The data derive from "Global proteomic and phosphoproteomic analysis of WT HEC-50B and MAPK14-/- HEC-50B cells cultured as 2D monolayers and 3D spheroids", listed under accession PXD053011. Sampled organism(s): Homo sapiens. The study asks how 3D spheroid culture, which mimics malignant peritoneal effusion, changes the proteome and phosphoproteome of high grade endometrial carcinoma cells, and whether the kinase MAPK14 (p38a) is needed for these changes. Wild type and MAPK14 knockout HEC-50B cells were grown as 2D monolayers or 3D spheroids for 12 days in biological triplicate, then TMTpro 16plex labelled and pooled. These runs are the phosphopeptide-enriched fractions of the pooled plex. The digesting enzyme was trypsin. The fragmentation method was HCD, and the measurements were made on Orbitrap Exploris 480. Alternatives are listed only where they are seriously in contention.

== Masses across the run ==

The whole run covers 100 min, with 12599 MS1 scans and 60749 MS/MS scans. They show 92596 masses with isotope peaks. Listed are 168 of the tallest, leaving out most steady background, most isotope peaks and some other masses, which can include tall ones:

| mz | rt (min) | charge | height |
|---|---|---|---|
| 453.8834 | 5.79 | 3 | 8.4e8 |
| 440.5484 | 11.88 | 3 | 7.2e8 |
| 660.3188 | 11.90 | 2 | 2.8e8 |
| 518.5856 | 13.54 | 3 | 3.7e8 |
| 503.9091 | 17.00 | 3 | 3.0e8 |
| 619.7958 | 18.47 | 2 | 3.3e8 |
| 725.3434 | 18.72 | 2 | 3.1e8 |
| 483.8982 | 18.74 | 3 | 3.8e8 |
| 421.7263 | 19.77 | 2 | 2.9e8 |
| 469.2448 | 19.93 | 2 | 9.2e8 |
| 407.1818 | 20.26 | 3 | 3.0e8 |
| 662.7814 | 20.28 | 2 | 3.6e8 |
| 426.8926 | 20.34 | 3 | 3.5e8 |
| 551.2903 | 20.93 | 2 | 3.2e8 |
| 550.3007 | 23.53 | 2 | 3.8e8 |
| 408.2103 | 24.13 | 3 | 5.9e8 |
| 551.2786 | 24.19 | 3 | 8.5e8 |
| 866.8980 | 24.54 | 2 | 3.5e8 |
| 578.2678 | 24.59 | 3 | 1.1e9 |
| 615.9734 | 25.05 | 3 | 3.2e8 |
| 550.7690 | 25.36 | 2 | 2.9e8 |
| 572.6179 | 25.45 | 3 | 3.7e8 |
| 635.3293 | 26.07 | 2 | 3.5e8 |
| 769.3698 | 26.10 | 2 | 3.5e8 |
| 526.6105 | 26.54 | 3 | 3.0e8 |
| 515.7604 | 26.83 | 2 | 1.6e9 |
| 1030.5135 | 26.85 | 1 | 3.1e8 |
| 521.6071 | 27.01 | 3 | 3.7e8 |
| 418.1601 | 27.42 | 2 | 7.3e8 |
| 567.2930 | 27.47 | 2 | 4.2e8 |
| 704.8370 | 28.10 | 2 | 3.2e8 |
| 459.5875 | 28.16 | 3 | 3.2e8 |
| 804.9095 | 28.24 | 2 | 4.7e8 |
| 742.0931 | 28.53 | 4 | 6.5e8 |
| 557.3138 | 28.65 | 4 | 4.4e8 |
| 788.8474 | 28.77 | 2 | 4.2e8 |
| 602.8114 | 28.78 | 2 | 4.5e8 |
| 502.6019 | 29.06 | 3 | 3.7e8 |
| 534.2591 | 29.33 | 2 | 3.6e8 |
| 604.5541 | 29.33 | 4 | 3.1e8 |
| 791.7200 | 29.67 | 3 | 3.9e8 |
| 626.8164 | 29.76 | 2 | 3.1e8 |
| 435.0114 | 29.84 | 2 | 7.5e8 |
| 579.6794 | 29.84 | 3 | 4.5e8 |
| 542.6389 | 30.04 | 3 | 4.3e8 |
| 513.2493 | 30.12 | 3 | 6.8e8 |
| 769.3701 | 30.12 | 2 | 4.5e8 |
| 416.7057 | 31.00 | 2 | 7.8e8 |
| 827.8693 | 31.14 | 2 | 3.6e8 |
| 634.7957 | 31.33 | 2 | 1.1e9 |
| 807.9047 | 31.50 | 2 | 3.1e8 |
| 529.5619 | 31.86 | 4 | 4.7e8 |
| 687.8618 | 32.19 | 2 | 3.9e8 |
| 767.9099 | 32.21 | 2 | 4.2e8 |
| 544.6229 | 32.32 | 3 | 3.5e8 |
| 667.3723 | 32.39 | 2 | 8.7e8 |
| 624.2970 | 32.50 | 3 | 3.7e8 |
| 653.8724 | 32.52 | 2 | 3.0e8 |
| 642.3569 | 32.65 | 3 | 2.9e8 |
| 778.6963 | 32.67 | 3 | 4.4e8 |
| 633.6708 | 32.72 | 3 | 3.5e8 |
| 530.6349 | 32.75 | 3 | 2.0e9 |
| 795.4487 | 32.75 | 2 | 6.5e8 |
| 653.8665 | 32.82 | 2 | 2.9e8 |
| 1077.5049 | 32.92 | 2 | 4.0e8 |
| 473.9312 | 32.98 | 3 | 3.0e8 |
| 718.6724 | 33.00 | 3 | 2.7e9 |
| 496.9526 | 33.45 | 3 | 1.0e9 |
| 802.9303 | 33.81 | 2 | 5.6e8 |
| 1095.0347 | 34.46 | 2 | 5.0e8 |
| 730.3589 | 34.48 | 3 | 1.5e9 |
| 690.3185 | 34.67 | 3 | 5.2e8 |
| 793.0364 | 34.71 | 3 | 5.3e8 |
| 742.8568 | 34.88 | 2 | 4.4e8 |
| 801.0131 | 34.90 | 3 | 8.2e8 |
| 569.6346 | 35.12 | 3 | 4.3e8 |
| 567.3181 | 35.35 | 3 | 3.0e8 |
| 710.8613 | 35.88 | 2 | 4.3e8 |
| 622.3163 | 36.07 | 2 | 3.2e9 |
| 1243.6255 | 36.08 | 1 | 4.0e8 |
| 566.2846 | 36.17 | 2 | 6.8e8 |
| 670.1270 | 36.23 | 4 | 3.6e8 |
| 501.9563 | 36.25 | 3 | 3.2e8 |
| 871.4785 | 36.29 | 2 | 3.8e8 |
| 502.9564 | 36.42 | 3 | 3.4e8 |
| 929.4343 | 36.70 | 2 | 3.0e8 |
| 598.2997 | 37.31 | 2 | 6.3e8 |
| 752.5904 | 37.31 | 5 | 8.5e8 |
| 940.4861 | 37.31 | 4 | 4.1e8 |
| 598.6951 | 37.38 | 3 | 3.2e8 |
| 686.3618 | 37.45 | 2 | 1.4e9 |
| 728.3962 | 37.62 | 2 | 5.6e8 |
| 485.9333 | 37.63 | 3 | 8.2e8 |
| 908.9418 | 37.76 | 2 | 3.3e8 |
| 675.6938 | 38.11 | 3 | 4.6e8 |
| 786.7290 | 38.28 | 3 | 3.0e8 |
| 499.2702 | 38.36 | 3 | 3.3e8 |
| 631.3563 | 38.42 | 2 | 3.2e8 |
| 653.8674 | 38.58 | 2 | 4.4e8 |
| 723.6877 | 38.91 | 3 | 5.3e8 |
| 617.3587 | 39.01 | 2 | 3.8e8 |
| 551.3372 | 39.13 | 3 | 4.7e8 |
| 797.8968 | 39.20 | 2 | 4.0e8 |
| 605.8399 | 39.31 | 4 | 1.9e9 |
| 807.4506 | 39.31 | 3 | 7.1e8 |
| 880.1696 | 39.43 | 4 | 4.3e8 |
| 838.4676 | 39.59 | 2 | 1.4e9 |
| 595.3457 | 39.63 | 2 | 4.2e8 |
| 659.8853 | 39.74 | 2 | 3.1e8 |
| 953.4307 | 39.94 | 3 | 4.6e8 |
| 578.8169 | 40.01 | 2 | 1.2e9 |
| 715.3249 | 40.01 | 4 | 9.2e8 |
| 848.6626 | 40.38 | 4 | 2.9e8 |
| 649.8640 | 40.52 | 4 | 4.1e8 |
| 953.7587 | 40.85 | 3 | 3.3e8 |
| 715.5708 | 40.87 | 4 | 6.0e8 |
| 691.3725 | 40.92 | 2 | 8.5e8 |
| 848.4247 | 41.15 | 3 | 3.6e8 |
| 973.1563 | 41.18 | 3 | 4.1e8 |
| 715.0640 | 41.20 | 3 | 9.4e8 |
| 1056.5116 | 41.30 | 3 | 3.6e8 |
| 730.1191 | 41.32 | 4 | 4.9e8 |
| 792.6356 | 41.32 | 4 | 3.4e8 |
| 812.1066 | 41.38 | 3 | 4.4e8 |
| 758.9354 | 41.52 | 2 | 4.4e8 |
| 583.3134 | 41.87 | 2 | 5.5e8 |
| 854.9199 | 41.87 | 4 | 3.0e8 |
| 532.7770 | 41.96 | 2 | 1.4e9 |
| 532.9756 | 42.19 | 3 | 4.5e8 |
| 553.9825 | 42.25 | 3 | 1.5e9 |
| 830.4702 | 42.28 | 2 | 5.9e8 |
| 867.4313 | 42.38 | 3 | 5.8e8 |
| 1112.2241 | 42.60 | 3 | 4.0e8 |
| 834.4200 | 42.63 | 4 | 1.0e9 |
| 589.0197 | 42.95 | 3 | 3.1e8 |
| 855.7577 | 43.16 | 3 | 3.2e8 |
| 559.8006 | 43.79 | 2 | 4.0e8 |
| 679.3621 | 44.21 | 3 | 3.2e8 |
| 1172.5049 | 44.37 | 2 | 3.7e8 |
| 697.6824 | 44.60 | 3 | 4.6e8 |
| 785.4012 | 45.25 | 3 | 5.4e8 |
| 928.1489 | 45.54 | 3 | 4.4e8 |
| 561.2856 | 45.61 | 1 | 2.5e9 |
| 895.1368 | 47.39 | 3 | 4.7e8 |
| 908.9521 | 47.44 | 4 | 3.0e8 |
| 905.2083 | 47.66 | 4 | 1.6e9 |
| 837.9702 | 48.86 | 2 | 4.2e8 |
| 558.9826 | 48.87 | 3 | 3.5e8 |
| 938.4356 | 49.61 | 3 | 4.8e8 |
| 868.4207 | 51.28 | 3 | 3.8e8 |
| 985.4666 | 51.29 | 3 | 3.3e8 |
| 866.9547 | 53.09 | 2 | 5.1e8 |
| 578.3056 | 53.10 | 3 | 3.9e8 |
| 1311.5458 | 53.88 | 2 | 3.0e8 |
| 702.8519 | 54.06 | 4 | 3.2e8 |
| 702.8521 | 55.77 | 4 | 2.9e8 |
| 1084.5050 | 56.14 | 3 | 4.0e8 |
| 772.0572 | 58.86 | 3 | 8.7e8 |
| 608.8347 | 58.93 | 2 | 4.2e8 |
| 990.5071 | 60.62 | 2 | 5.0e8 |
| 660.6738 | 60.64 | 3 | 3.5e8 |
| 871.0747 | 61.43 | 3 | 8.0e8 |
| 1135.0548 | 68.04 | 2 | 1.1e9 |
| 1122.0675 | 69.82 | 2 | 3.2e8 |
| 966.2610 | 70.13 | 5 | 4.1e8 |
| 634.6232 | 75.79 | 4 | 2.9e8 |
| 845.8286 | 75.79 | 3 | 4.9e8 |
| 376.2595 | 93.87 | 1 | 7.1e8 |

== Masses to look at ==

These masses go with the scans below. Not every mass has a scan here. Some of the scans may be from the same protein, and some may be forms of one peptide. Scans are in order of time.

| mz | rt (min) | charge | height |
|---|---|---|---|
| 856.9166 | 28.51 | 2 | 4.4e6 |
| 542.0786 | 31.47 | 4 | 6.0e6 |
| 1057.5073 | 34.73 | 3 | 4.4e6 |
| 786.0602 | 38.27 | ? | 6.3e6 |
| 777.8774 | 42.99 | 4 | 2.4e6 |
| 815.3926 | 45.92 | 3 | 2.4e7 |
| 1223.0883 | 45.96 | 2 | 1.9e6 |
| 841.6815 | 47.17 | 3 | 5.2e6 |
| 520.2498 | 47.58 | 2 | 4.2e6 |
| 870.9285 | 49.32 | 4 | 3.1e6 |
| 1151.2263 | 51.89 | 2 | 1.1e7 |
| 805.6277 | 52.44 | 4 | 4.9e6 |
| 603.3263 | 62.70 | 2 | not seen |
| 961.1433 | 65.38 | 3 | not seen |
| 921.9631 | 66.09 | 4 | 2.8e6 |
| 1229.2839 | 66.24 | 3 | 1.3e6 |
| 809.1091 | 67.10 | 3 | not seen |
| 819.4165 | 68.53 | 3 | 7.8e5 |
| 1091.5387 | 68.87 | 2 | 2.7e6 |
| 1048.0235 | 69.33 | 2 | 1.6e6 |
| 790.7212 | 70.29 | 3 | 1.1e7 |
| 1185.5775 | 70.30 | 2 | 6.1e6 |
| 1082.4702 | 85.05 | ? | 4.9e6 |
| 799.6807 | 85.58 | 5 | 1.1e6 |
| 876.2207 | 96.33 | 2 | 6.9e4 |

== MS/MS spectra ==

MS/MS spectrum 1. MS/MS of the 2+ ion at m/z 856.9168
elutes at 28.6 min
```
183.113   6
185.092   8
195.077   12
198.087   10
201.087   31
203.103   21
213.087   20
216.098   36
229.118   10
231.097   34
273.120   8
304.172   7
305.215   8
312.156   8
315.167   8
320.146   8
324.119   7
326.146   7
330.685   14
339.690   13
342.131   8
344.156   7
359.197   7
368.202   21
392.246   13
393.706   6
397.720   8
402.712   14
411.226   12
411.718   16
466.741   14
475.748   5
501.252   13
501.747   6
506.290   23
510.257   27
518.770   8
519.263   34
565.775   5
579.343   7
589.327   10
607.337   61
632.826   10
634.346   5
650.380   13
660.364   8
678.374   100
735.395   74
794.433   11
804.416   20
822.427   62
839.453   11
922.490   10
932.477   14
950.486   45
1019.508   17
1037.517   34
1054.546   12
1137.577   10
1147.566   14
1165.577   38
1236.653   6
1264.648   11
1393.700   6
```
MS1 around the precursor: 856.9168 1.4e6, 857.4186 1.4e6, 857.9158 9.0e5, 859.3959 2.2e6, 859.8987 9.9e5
Matched peaks: 198.087 = int(NT-H2O), 201.087 = y2-H2O, 203.103 = int(ET-CO), 213.087 = int(ET-H2O), 216.098 = int(NT), 229.118 = int(VE), 231.097 = int(ET), 273.120 = int(GSQ), 305.215 = cleaved tag, 315.167 = int(SQV), 320.146 = y3, 326.146 = int(QSQ-H2O), 344.156 = int(QSQ), 392.246 = b1, 506.290 = b2, 579.343 = a3, 589.327 = b3-H2O, 607.337 = b3, 650.380 = a4, 660.364 = b4-H2O, 678.374 = b4, 735.395 = b5, 794.433 = a6, 804.416 = b6-H2O, 822.427 = b6, 922.490 = a7, 932.477 = b7-H2O, 950.486 = b7, 1019.508 = b8-H2O, 1037.517 = b8, 1137.577 = a9, 1147.566 = b9-H2O, 1165.577 = b9, 1236.653 = a10, 1264.648 = b10, 1393.700 = b11
Call: (tmtpro)-SNTAGSQSQVETEA - confident
From: Peptidyl-prolyl cis-trans isomerase FKBP4 (FKBP4, Q02790)

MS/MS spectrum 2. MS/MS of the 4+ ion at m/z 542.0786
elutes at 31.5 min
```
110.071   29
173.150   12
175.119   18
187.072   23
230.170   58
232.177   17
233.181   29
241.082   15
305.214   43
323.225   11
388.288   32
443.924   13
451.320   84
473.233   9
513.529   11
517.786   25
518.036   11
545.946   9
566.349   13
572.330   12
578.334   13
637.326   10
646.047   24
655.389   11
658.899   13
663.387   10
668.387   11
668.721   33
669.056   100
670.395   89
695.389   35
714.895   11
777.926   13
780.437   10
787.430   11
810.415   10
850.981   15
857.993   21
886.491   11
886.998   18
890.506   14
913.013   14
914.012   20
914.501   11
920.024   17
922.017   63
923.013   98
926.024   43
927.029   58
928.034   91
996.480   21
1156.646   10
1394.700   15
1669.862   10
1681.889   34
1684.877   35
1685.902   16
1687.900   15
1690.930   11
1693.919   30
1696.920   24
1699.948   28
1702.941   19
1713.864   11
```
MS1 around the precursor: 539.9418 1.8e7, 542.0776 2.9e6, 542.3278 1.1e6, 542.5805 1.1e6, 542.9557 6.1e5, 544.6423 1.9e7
Matched peaks: 305.214 = cleaved tag, 451.320 = y1, 566.349 = y2, 572.330 = b7+++, 695.389 = y3, 714.895 = y7++, 810.415 = y4, 857.993 = b7++, 996.480 = y6
Call: (tmtpro)-K(tmtpro)K(tmtpro)GEDEDK(tmtpro) - probable
From: Proteasome activator complex subunit 1 (PSME1, Q06323)

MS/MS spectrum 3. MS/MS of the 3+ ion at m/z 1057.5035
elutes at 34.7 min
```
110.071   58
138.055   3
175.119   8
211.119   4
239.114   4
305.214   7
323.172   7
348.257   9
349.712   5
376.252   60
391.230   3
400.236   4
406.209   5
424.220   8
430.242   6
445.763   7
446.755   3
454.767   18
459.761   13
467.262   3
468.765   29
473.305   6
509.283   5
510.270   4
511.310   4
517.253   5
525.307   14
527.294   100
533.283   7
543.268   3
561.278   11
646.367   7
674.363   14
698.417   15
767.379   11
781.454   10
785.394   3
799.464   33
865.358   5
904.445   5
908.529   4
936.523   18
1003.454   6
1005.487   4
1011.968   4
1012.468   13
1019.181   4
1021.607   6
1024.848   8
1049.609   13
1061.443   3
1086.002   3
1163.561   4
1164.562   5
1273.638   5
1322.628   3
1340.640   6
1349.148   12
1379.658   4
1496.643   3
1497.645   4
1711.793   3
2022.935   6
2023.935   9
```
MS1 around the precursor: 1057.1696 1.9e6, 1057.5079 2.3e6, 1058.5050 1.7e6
Matched peaks: 110.071 = imm. H, 175.119 = y1, 211.119 = int(TH-CO), 239.114 = int(TH), 305.214 = cleaved tag, 323.172 = int(PPQ), 348.257 = a1, 376.252 = b1, 424.220 = int(PPQT), 430.242 = y4, 459.761 = b6-H2O++, 468.765 = b6++, 473.305 = b2, 509.283 = y5-H2O, 510.270 = y5-NH3, 525.307 = b7++, 527.294 = y5, 561.278 = int(PPQTH), 674.363 = int(PPQTHL), 698.417 = b4, 767.379 = y9-H3PO4, 781.454 = b5-H2O, 799.464 = b5, 865.358 = y9, 904.445 = y10-H3PO4, 908.529 = a6, 936.523 = b6, 1005.487 = y11-H3PO4, 1011.968 = y24-H3PO4++, 1012.468 = y24-H3PO4++ 13C, 1021.607 = a7, 1049.609 = b7, 1163.561 = y13-H3PO4, 1164.562 = y13-H3PO4 13C, 2022.935 = y24-H3PO4, 2023.935 = y24-H3PO4 13C
Call: (tmtpro)-APPQTHLPSGASSGTGSASATHGGGS(ph)PPGTR selected as M+1 - probable
From: Large proline-rich protein BAG6 (BAG6, P46379)

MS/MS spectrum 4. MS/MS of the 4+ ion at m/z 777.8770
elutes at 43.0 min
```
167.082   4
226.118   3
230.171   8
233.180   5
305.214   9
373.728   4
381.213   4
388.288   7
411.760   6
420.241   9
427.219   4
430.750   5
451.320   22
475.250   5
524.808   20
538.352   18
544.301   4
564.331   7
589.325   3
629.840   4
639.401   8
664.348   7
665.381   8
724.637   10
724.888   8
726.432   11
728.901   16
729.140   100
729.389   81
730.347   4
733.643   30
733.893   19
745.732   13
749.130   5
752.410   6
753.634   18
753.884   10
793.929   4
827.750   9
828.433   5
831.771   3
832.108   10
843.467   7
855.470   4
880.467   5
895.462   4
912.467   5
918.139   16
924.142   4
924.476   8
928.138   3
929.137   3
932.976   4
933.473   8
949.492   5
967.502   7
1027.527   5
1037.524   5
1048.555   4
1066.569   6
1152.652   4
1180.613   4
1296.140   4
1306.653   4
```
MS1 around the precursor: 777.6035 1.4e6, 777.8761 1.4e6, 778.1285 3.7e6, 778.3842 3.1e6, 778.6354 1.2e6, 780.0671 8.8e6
Matched peaks: 305.214 = cleaved tag, 373.728 = b4++, 411.760 = y4++, 420.241 = b1, 430.750 = b5++, 451.320 = y1, 524.808 = y6++, 589.325 = y7++, 629.840 = b9++, 664.348 = b10-H3PO4++, 728.901 = y10-H3PO4++, 843.467 = b5-NH3, 1296.140 = y20-H3PO4++
Call: (tmtpro)-DGLRNPETAS(ph)EPLS(ph)EPESQRK(tmtpro) - probable; alternatively (tmtpro)-DGLRNPET(ph)ASEPLS(ph)EPESQRK(tmtpro) - unlikely
The site of the modification is ambiguous.
From: Mitoguardin 2 (MIGA2, Q7L4E1)

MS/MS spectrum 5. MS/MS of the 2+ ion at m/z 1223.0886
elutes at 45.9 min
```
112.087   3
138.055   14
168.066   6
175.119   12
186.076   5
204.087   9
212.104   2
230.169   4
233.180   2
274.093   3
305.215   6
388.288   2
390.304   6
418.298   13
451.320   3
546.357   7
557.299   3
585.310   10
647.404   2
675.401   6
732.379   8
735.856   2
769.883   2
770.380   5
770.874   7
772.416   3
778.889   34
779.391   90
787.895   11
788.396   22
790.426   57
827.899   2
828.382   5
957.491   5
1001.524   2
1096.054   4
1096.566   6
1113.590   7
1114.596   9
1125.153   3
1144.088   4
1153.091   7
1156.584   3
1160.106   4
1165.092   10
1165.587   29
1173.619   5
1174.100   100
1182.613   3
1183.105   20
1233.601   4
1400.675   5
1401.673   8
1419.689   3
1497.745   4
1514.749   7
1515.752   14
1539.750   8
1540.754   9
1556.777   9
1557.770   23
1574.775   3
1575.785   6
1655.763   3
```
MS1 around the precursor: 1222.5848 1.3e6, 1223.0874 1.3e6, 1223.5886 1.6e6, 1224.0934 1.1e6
Matched peaks: 112.087 = imm. R-NH3, 175.119 = y1, 305.215 = cleaved tag, 390.304 = a1, 418.298 = b1, 546.357 = b2, 557.299 = y9++, 585.310 = y5, 647.404 = a3, 675.401 = b3, 732.379 = y6, 772.416 = b4-H2O, 778.889 = y13-H3PO4++, 779.391 = y13-H3PO4++ 13C, 790.426 = b4, 1001.524 = b6, 1096.566 = y9-NH3, 1113.590 = y9, 1114.596 = y9 13C, 1182.613 = y10-H3PO4, 1233.601 = b8-H3PO4, 1556.777 = y13-H3PO4, 1557.770 = y13-H3PO4 13C
Call: (tmtpro)-LQEDPNYS(ph)PQRFPNAQR selected as M+1 - confident
From: Large proline-rich protein BAG6 (BAG6, P46379)

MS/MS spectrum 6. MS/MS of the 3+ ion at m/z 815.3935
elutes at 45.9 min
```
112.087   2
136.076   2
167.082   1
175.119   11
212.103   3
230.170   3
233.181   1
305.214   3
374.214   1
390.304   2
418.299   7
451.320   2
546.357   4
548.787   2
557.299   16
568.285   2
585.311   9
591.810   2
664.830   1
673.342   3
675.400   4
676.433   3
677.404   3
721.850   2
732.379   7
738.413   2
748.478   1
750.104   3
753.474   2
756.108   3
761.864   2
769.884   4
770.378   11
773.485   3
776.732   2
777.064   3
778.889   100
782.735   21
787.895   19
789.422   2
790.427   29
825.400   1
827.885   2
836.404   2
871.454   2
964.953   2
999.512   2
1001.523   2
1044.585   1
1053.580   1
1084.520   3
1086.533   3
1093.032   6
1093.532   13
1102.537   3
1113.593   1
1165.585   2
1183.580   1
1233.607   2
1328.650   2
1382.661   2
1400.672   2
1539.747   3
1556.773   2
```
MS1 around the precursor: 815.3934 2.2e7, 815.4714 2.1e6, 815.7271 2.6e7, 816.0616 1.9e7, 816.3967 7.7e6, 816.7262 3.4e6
Matched peaks: 112.087 = imm. R-NH3, 136.076 = imm. Y, 175.119 = y1, 212.103 = int(PN), 305.214 = cleaved tag, 374.214 = y3, 390.304 = a1, 418.299 = b1, 546.357 = b2, 548.787 = y9-NH3++, 557.299 = y9++, 568.285 = y5-NH3, 585.311 = y5, 591.810 = y10-H3PO4++, 673.342 = y11-H3PO4++, 675.400 = b3, 732.379 = y6, 778.889 = y13-H3PO4++, 782.735 = precursor-H3PO4+++, 790.427 = b4, 827.885 = y13++, 836.404 = y14-H3PO4++, 871.454 = y7-NH3, 964.953 = y16-H3PO4++, 999.512 = y8-NH3, 1001.523 = b6, 1113.593 = y9, 1233.607 = b8-H3PO4, 1556.773 = y13-H3PO4
Call: (tmtpro)-LQEDPNYS(ph)PQRFPNAQR - confident
From: Large proline-rich protein BAG6 (BAG6, P46379)

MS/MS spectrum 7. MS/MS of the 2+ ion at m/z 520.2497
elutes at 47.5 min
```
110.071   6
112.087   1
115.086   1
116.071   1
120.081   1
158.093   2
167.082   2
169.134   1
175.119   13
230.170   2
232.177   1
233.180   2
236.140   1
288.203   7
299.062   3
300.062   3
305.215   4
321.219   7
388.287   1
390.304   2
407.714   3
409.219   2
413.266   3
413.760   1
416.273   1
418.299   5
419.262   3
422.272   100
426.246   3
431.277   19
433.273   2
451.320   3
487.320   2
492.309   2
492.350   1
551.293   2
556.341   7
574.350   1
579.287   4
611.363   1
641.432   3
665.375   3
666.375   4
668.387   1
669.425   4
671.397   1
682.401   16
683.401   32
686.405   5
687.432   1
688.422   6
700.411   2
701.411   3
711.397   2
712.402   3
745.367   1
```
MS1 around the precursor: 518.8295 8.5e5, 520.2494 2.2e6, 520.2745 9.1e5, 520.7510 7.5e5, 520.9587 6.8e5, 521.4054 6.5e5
Matched peaks: no assignments
Call: no reliable match

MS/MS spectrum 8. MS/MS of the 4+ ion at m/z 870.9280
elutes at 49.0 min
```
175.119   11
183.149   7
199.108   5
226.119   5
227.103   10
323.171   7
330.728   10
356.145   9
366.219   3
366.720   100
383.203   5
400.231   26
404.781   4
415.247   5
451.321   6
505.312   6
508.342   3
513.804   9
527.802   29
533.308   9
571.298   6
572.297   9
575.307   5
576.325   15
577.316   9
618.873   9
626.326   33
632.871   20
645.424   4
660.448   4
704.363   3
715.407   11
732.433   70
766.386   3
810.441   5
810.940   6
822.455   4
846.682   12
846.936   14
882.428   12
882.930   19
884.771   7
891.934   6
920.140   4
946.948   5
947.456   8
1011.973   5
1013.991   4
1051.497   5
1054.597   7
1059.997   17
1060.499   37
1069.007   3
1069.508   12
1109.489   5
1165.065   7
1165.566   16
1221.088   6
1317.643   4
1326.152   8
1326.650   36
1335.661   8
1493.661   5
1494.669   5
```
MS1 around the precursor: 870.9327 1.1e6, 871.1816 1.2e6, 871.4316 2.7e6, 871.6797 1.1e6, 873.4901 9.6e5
Matched peaks: 175.119 = y1, 199.108 = int(PE-CO), 226.119 = int(PQ), 227.103 = int(PE), 323.171 = int(PPQ), 356.145 = int(PEE), 366.720 = b4++, 383.203 = y3-NH3, 400.231 = y3, 415.247 = b5++, 527.802 = b7++, 533.308 = int(PPQPL), 576.325 = b8++, 626.326 = y5, 632.871 = b9++, 715.407 = b4-NH3, 732.433 = b4, 766.386 = y7-H3PO4, 810.441 = b12++, 810.940 = b12++ 13C, 882.428 = y16-H3PO4++, 882.930 = y16-H3PO4++ 13C, 946.948 = y17-H3PO4++, 947.456 = y17-H3PO4++ 13C, 1054.597 = b7, 1059.997 = y19-H3PO4++, 1060.499 = y19-H3PO4++ 13C, 1165.065 = y21-H3PO4++, 1165.566 = y21-H3PO4++ 13C, 1326.152 = y24-H3PO4++
Call: (tmtpro)-RVGDPPQPLPEEPMEVQGAERAS(ph)PEPQR - probable
From: Large proline-rich protein BAG6 (BAG6, P46379)

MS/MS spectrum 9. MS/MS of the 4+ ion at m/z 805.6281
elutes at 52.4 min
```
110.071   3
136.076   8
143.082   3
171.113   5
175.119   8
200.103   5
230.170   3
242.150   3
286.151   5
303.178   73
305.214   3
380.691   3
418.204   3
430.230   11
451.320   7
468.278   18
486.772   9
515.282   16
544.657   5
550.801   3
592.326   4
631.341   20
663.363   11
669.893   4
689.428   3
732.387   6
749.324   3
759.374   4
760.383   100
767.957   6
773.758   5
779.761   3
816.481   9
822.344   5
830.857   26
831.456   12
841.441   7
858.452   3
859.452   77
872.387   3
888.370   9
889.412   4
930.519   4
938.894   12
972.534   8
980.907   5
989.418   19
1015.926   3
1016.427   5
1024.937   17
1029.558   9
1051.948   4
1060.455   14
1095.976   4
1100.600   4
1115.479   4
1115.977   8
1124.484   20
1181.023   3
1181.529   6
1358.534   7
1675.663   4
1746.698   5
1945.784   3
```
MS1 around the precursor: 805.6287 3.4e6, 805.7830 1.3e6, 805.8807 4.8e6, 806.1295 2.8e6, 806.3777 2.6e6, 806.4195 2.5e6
Matched peaks: 110.071 = imm. H, 136.076 = imm. Y, 143.082 = int(AA), 171.113 = int(LG), 175.119 = y1, 200.103 = int(GAA), 242.150 = int(LGA), 286.151 = y2-NH3, 303.178 = y2, 305.214 = cleaved tag, 418.204 = y3, 468.278 = b1, 631.341 = b2, 732.387 = a3, 749.324 = y12++, 760.383 = b3, 822.344 = y13-NH3++, 830.857 = y13++, 831.456 = a4, 841.441 = b4-H2O, 859.452 = b4, 872.387 = y7-NH3, 888.370 = y14++, 889.412 = y7, 938.894 = y15++, 972.534 = b5, 980.907 = y16-NH3++, 989.418 = y16++, 1015.926 = y17-H2O++, 1016.427 = y17-NH3++, 1024.937 = y17++, 1029.558 = b6, 1051.948 = y18-NH3++, 1060.455 = y18++, 1095.976 = y19++, 1100.600 = b7, 1115.479 = y20-H2O++, 1115.977 = y20-NH3++, 1124.484 = y20++, 1181.023 = y21++, 1181.529 = y21++ 13C
Call: (tmtpro)-YYEVLGAAATTDYNNNHEGREEDQR - confident
From: Large proline-rich protein BAG6 (BAG6, P46379)

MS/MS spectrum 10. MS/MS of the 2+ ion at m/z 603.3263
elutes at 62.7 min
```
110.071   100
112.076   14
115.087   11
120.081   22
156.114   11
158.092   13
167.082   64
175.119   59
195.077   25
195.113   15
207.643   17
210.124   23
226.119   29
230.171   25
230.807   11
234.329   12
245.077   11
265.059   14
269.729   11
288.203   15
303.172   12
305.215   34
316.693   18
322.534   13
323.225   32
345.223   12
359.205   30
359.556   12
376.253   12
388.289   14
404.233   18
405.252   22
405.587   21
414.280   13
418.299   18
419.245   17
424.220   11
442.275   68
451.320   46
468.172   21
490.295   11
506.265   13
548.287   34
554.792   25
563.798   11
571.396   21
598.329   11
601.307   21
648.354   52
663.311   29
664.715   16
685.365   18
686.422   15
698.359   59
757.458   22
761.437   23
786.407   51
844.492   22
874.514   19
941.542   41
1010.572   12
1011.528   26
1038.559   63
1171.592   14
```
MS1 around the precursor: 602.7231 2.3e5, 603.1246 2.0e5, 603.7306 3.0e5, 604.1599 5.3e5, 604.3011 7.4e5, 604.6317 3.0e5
Matched peaks: 158.092 = y1-NH3, 175.119 = y1, 288.203 = y2, 305.215 = cleaved tag, 345.223 = y3, 442.275 = y4
Call: (tmtpro)-GSEGEPGIR - unlikely; alternatively (ac)-M(ox)AALYRPGLR - unlikely; alternatively (tmtpro)-DQSEPLGR - unlikely
Different peptides fit this precursor.

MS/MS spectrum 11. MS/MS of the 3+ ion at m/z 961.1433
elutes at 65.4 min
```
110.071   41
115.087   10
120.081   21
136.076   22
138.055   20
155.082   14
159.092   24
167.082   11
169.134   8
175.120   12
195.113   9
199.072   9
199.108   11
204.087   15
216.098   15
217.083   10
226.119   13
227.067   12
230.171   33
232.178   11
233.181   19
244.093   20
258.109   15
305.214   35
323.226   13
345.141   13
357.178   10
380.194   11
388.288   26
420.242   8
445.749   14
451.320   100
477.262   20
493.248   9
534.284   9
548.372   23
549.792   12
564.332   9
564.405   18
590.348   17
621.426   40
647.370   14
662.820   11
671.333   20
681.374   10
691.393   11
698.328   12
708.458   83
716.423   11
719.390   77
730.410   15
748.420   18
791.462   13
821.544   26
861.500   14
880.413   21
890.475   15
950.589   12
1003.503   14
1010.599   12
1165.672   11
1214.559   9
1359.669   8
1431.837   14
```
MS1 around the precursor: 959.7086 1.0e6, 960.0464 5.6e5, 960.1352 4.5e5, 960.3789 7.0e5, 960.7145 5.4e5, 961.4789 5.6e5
Matched peaks: 305.214 = cleaved tag, 345.141 = int(SQE), 357.178 = int(LQD), 451.320 = y1, 477.262 = b2, 564.405 = y2, 590.348 = b3, 621.426 = y3, 647.370 = y9++, 691.393 = a4, 708.458 = y4, 719.390 = b4, 821.544 = y5, 950.589 = y6, 1003.503 = b7-H3PO4, 1165.672 = y8, 1214.559 = b8, 1359.669 = b10-H3PO4
Call: (tmtpro)-GDLETS(ph)NLQDMQSQEISGLK(tmtpro) - likely; alternatively (tmtpro)-GDLET(ph)SNLQDMQSQEISGLK(tmtpro) - unlikely
The site of the modification is ambiguous.
From: Centromere protein F (CENPF, P49454)

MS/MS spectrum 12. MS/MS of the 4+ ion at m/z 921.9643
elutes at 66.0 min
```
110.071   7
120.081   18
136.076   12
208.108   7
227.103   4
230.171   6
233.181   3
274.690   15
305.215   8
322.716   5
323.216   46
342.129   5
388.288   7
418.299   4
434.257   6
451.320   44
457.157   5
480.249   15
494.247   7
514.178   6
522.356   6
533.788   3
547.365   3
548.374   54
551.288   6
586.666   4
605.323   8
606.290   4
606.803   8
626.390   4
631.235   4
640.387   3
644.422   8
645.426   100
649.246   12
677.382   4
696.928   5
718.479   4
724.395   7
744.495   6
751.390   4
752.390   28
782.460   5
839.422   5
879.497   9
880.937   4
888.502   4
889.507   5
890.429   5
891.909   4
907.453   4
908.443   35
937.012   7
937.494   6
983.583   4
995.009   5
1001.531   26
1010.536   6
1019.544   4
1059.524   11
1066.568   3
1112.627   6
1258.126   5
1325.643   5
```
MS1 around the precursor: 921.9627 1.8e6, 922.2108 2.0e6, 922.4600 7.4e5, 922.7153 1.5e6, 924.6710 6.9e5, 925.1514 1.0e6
Matched peaks: 120.081 = imm. F, 136.076 = imm. Y, 227.103 = int(EP), 274.690 = y2++, 305.215 = cleaved tag, 323.216 = y3++, 342.129 = int(DEP), 434.257 = b1, 451.320 = y1, 457.157 = int(PEDD), 514.178 = int(PEDDG), 548.374 = y2, 605.323 = b3, 645.426 = y3, 677.382 = int(K(tmtpro)DE), 724.395 = a4, 744.495 = y4, 752.390 = b4, 839.422 = b5, 888.502 = b11-H3PO4++, 908.443 = b6-H3PO4, 937.494 = b11++, 983.583 = int(PPQIK(tmtpro)D), 995.009 = b12++, 1010.536 = b13-H3PO4++, 1059.524 = b13++
Call: (tmtpro)-ENGFSS(ph)PPQIK(tmtpro)DEPEDDGYFVPPK(tmtpro) - confident
From: DNA topoisomerase 1 (TOP1, P11387)

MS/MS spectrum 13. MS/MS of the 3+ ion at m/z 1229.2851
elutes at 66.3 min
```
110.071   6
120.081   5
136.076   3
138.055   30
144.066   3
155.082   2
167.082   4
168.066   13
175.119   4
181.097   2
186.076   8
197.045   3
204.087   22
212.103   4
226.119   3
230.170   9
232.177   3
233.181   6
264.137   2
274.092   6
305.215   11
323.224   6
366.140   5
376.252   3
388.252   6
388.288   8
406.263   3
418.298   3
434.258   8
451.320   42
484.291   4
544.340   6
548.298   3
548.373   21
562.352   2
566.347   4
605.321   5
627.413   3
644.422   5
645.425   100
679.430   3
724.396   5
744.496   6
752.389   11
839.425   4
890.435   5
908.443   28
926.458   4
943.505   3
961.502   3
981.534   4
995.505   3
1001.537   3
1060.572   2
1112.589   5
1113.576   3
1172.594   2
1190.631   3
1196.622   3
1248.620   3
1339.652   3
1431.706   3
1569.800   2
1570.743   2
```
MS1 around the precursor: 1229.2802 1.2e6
Matched peaks: 120.081 = imm. F, 136.076 = imm. Y, 226.119 = int(PQ), 305.215 = cleaved tag, 406.263 = a1, 434.258 = b1, 451.320 = y1, 548.298 = b2, 548.373 = y2, 605.321 = b3, 627.413 = y3-H2O, 645.425 = y3, 724.396 = a4, 744.496 = y4, 752.389 = b4, 839.425 = b5, 908.443 = b6-H2O, 926.458 = b6, 1248.620 = b9
Call: (tmtpro)-ENGFSSPPQIK(tmtpro)DEPEDDGY(ph)FVPPK(tmtpro) selected as M+1 - probable; alternatively (tmtpro)-ENGFSS(ph)PPQIK(tmtpro)DEPEDDGYFVPPK(tmtpro) selected as M+1 - unlikely
The site of the modification is ambiguous.
From: DNA topoisomerase 1 (TOP1, P11387)

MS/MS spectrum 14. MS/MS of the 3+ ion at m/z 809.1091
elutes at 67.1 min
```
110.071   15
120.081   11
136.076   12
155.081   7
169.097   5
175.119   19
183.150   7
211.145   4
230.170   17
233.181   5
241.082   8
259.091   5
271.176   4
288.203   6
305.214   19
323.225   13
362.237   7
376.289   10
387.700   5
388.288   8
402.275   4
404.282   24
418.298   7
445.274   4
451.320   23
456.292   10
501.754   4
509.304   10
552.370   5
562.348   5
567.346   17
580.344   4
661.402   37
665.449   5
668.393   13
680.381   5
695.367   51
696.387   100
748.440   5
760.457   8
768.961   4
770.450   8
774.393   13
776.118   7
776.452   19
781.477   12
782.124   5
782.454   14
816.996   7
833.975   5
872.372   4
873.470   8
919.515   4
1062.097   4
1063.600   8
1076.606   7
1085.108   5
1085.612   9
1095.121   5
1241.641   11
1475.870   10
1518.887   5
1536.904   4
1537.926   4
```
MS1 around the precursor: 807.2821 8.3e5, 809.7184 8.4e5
Matched peaks: 120.081 = imm. F, 136.076 = imm. Y, 175.119 = y1, 271.176 = y2-NH3, 288.203 = y2, 305.214 = cleaved tag, 362.237 = b1, 509.304 = b2, 580.344 = b3, 661.402 = y5, 695.367 = b4, 748.440 = b9++, 776.118 = precursor-H3PO4+++, 776.452 = precursor-H3PO4+++ 13C, 1518.887 = y11-H3PO4
Call: (tmtpro)-GFADIPTGK(tmtpro)TS(ph)PYILR selected as M+1 - likely; alternatively (tmtpro)-GFADIPT(ph)GK(tmtpro)TSPYILR selected as M+1 - unlikely; alternatively (tmtpro)-GFADIPTGK(tmtpro)T(ph)SPYILR selected as M+1 - unlikely
The site of the modification is ambiguous.
From: Centromere protein F (CENPF, P49454)

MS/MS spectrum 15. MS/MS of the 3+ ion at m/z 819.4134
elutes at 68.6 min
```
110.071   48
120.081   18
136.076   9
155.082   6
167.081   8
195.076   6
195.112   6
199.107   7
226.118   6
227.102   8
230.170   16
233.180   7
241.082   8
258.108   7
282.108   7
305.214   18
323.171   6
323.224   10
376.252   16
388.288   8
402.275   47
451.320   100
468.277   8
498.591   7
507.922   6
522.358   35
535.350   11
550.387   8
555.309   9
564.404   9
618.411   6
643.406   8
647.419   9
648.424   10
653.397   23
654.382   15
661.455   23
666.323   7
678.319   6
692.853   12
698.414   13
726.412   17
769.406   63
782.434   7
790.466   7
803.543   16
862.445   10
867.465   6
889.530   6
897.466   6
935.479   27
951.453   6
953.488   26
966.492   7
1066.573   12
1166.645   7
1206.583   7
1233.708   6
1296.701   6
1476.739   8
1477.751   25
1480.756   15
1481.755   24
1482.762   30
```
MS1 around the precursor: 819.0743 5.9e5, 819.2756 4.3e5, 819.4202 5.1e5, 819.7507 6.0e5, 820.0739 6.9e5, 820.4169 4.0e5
Matched peaks: 136.076 = imm. Y, 305.214 = cleaved tag, 451.320 = y1, 468.277 = b1, 522.358 = y2, 555.309 = b2, 653.397 = y3, 654.382 = b3, 769.406 = b4, 782.434 = y4, 897.466 = y5, 935.479 = b6-H2O, 953.488 = b6, 966.492 = y6-H3PO4, 1066.573 = b7
Call: (tmtpro)-YSVDPSIVNIS(ph)DEMAK(tmtpro) - confident
From: Isoform 6 of Sodium bicarbonate cotransporter 3 (SLC4A7, Q9Y6M7-6) (or a close relative)

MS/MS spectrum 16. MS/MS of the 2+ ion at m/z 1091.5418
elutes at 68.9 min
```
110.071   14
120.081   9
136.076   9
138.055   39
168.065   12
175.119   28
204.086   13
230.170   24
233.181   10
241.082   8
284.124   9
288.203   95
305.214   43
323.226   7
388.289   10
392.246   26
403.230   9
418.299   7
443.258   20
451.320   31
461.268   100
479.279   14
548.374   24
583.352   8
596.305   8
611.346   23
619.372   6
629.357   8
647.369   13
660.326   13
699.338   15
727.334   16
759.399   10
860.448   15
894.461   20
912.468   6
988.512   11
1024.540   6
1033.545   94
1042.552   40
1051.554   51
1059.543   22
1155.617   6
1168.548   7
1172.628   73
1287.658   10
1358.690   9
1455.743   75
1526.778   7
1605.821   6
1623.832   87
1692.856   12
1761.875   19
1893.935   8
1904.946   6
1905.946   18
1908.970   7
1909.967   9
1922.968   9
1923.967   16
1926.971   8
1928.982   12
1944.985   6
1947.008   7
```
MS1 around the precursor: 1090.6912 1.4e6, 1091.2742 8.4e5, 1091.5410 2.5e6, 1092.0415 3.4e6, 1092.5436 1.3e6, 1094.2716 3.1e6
Matched peaks: 175.119 = y1, 284.124 = int(PAD), 288.203 = y2, 305.214 = cleaved tag, 392.246 = b1, 403.230 = y3, 461.268 = b2-H3PO4, 596.305 = int(PADIAQ), 629.357 = b4-H3PO4, 660.326 = y5, 699.338 = a4, 727.334 = b4, 759.399 = y6, 860.448 = y7, 912.468 = b7-H3PO4, 988.512 = y8, 1042.552 = precursor-H3PO4++, 1059.543 = y9, 1172.628 = y10, 1287.658 = y11, 1358.690 = y12, 1455.743 = y13, 1526.778 = y14, 1605.821 = y15-H2O, 1623.832 = y15, 1692.856 = y16-H3PO4, 1909.967 = b16-H3PO4
Call: (tmtpro)-SS(ph)PAPADIAQTVQEDLR - confident
From: Ras GTPase-activating protein-binding protein 1 (G3BP1, Q13283)

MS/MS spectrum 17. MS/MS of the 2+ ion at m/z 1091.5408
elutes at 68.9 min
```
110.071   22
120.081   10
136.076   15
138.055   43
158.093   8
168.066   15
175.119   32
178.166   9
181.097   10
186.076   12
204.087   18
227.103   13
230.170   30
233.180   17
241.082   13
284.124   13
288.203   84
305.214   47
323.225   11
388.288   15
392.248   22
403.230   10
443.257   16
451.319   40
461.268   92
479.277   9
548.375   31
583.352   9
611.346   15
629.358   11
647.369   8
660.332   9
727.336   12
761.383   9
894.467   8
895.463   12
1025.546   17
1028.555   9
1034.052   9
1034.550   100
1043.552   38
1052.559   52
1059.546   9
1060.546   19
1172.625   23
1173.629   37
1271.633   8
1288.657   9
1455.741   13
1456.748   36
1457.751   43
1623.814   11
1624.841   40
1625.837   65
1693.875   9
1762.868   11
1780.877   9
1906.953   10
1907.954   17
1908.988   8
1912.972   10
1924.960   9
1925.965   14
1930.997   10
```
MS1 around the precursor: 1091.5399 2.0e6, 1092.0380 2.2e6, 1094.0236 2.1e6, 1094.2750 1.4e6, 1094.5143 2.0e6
The same precursor as scan 16 and at about the same time. Recurring here: that scan's b4, y1, y2, y3, y5, y9, y10 and y13.
Matched peaks: 158.093 = y1-NH3, 175.119 = y1, 284.124 = int(PAD), 288.203 = y2, 305.214 = cleaved tag, 392.248 = b1, 403.230 = y3, 461.268 = b2-H3PO4, 629.358 = b4-H3PO4, 660.332 = y5, 727.336 = b4, 1059.546 = y9, 1172.625 = y10, 1455.741 = y13
Call: (tmtpro)-SS(ph)PAPADIAQTVQEDLR - confident
From: Ras GTPase-activating protein-binding protein 1 (G3BP1, Q13283)

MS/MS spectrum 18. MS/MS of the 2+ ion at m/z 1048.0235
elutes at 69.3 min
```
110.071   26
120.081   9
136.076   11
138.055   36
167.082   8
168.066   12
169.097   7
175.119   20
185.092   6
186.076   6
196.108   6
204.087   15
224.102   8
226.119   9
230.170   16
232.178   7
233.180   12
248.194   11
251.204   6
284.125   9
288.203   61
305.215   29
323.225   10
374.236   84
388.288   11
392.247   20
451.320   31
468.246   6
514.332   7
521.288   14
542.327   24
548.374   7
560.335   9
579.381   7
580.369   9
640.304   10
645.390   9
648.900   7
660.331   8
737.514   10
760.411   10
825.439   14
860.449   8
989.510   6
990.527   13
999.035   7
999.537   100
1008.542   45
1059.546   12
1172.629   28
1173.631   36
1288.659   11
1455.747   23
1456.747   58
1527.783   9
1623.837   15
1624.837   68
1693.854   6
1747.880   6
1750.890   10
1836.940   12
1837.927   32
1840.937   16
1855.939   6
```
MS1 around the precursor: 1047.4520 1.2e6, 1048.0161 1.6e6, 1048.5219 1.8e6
Relative to scan 17, the neutral mass is about 87.03 Da lighter. Shared peaks include that scan's y1, y2, y5, y9, y10 and y13. Moved by the same mass: that scan's b4 to 640.304 (b3 here).
Matched peaks: 175.119 = y1, 288.203 = y2, 305.215 = cleaved tag, 542.327 = b3-H3PO4, 640.304 = b3, 660.331 = y5, 825.439 = b6-H3PO4, 860.449 = y7, 999.035 = precursor-H3PO4++, 1059.546 = y9, 1172.629 = y10, 1173.631 = y10 13C, 1455.747 = y13, 1623.837 = y15
Call: (tmtpro)-S(ph)PAPADIAQTVQEDLR - confident
From: Ras GTPase-activating protein-binding protein 1 (G3BP1, Q13283)

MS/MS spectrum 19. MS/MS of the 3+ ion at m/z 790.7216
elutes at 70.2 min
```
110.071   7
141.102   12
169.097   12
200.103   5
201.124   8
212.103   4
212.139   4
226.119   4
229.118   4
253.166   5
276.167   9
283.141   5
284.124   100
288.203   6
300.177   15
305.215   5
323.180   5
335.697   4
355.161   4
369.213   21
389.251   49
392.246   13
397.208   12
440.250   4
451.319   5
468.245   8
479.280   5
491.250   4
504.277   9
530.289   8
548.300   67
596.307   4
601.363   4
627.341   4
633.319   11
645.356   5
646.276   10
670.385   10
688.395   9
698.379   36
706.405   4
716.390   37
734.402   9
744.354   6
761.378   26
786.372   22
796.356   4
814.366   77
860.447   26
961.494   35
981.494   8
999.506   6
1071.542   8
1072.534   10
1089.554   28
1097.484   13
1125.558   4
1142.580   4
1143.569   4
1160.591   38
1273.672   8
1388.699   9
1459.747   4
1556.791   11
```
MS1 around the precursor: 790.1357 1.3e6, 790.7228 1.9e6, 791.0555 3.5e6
Matched peaks: 141.102 = int(PA-CO), 169.097 = int(PA), 200.103 = int(AQ), 201.124 = int(TV), 229.118 = int(DI), 276.167 = y2, 284.124 = int(PAD), 305.215 = cleaved tag, 355.161 = int(APAD), 389.251 = y3, 392.246 = b1, 397.208 = int(PADI), 468.245 = int(PADIA), 479.280 = b2, 504.277 = y4, 548.300 = b3-H3PO4, 596.307 = int(PADIAQ), 633.319 = y5, 645.356 = b4-H3PO4, 646.276 = b3, 716.390 = b5-H3PO4, 744.354 = y6-NH3, 761.378 = y6, 786.372 = a5, 796.356 = b5-H2O, 814.366 = b5, 860.447 = y7, 961.494 = y8, 999.506 = b8-H3PO4, 1071.542 = y9-H2O, 1072.534 = y9-NH3, 1089.554 = y9, 1097.484 = b8, 1142.580 = y10-H2O, 1143.569 = y10-NH3, 1160.591 = y10, 1273.672 = y11, 1388.699 = y12, 1459.747 = y13, 1556.791 = y14
Call: (tmtpro)-SSS(ph)PAPADIAQTVQEDLRT - confident
From: Ras GTPase-activating protein-binding protein 1 (G3BP1, Q13283)

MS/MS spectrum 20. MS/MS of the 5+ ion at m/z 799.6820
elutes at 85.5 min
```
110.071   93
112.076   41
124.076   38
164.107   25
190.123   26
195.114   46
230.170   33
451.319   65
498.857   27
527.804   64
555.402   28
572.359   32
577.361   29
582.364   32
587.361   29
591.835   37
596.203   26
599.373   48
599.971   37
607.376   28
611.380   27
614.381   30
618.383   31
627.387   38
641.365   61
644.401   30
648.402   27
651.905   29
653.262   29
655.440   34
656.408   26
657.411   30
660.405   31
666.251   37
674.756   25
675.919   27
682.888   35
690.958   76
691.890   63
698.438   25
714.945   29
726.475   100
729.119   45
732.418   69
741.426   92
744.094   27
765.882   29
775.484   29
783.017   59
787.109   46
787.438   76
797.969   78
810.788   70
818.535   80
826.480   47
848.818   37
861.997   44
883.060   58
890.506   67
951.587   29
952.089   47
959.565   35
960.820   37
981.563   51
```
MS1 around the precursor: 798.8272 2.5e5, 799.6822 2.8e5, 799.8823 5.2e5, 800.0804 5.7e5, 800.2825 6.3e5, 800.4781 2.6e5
Matched peaks: 110.071 = imm. H, 451.319 = y1, 498.857 = y3++, 527.804 = b4++, 555.402 = y4++, 591.835 = b5++, 641.365 = b6++, 655.440 = y6++, 682.888 = b7-H2O++, 690.958 = y7++, 691.890 = b7++, 726.475 = y8++, 732.418 = b8-H2O++, 741.426 = b8++, 744.094 = b16+++, 783.017 = y9++, 787.109 = b17+++, 787.438 = b17+++ 13C, 797.969 = b9++, 810.788 = b18+++, 818.535 = y10++, 826.480 = b10++, 861.997 = b11++, 883.060 = y11++, 890.506 = b12++, 951.587 = y12++, 952.089 = y12++ 13C, 981.563 = b14-H2O++
Call: (tmtpro)-SK(tmtpro)DDQVTVIGAGVTLHEALAAAELLK(tmtpro)K(tmtpro) - confident
From: Transketolase (TKT, P29401)

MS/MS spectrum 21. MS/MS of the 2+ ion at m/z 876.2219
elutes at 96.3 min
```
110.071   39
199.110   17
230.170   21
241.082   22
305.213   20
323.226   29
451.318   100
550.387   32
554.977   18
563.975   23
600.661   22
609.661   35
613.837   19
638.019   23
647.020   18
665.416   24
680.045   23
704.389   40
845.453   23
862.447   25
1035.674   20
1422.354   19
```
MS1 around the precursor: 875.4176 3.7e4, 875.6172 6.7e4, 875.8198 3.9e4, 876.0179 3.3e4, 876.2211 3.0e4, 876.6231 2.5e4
Matched peaks: no assignments
Call: unassigned

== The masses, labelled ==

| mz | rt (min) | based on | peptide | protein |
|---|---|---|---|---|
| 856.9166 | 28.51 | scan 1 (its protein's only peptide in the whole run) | (tmtpro)-SNTAGSQSQVETEA | FKBP4 (rests on one peptide) |
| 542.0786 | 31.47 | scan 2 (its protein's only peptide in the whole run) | (tmtpro)-K(tmtpro)K(tmtpro)GEDEDK(tmtpro) | PSME1 (rests on one peptide) |
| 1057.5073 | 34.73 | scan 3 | (tmtpro)-APPQTHLPSGASSGTGSASATHGGGS(ph)PPGTR selected as M+1 | BAG6 |
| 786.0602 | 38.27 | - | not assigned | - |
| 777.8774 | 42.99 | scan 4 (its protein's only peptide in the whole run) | (tmtpro)-DGLRNPETAS(ph)EPLS(ph)EPESQRK(tmtpro) (site uncertain) | MIGA2 (rests on one peptide) |
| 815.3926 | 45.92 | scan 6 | (tmtpro)-LQEDPNYS(ph)PQRFPNAQR | BAG6 |
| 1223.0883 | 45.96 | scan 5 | (tmtpro)-LQEDPNYS(ph)PQRFPNAQR selected as M+1 | BAG6 |
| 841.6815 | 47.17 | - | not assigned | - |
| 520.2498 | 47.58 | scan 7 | not assigned | - |
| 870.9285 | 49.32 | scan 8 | (tmtpro)-RVGDPPQPLPEEPMEVQGAERAS(ph)PEPQR | BAG6 |
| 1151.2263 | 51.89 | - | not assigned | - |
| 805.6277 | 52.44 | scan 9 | (tmtpro)-YYEVLGAAATTDYNNNHEGREEDQR | BAG6 |
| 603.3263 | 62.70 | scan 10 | (tmtpro)-GSEGEPGIR (only a guess) | - |
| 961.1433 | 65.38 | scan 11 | (tmtpro)-GDLETS(ph)NLQDMQSQEISGLK(tmtpro) (site uncertain) | CENPF |
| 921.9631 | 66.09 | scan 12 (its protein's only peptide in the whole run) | (tmtpro)-ENGFSS(ph)PPQIK(tmtpro)DEPEDDGYFVPPK(tmtpro) | TOP1 (rests on one peptide) |
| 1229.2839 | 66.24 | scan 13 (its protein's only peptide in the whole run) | (tmtpro)-ENGFSSPPQIK(tmtpro)DEPEDDGY(ph)FVPPK(tmtpro) selected as M+1 (site uncertain) | TOP1 (rests on one peptide) |
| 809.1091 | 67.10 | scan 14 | (tmtpro)-GFADIPTGK(tmtpro)TS(ph)PYILR selected as M+1 (site uncertain) | CENPF |
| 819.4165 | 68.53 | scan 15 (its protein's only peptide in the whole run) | (tmtpro)-YSVDPSIVNIS(ph)DEMAK(tmtpro) | SLC4A7 (or a close relative) (rests on one peptide) |
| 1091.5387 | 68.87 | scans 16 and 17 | (tmtpro)-SS(ph)PAPADIAQTVQEDLR | G3BP1 |
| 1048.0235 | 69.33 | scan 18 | (tmtpro)-S(ph)PAPADIAQTVQEDLR | G3BP1 |
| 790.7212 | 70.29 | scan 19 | (tmtpro)-SSS(ph)PAPADIAQTVQEDLRT | G3BP1 |
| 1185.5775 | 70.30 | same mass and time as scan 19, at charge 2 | (tmtpro)-SSS(ph)PAPADIAQTVQEDLRT | G3BP1 |
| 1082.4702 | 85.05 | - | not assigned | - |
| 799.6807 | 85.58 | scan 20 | (tmtpro)-SK(tmtpro)DDQVTVIGAGVTLHEALAAAELLK(tmtpro)K(tmtpro) | TKT |
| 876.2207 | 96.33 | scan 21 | not assigned | - |

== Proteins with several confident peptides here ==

- Scans 3, 5, 6, 8 and 9: 4 peptides of Large proline-rich protein BAG6 (BAG6, P46379). These scans cover residues 88-118, 297-321, 942-969 and 1110-1126 of its 1132 residues.
- Scans 11 and 14: 2 peptides of Centromere protein F (CENPF, P49454). These scans cover residues 1243-1262 and 2988-3003 of its 3114 residues.
- Scans 16, 17, 18 and 19: 3 peptides of Ras GTPase-activating protein-binding protein 1 (G3BP1, Q13283). These scans cover residues 230-248 of its 466 residues.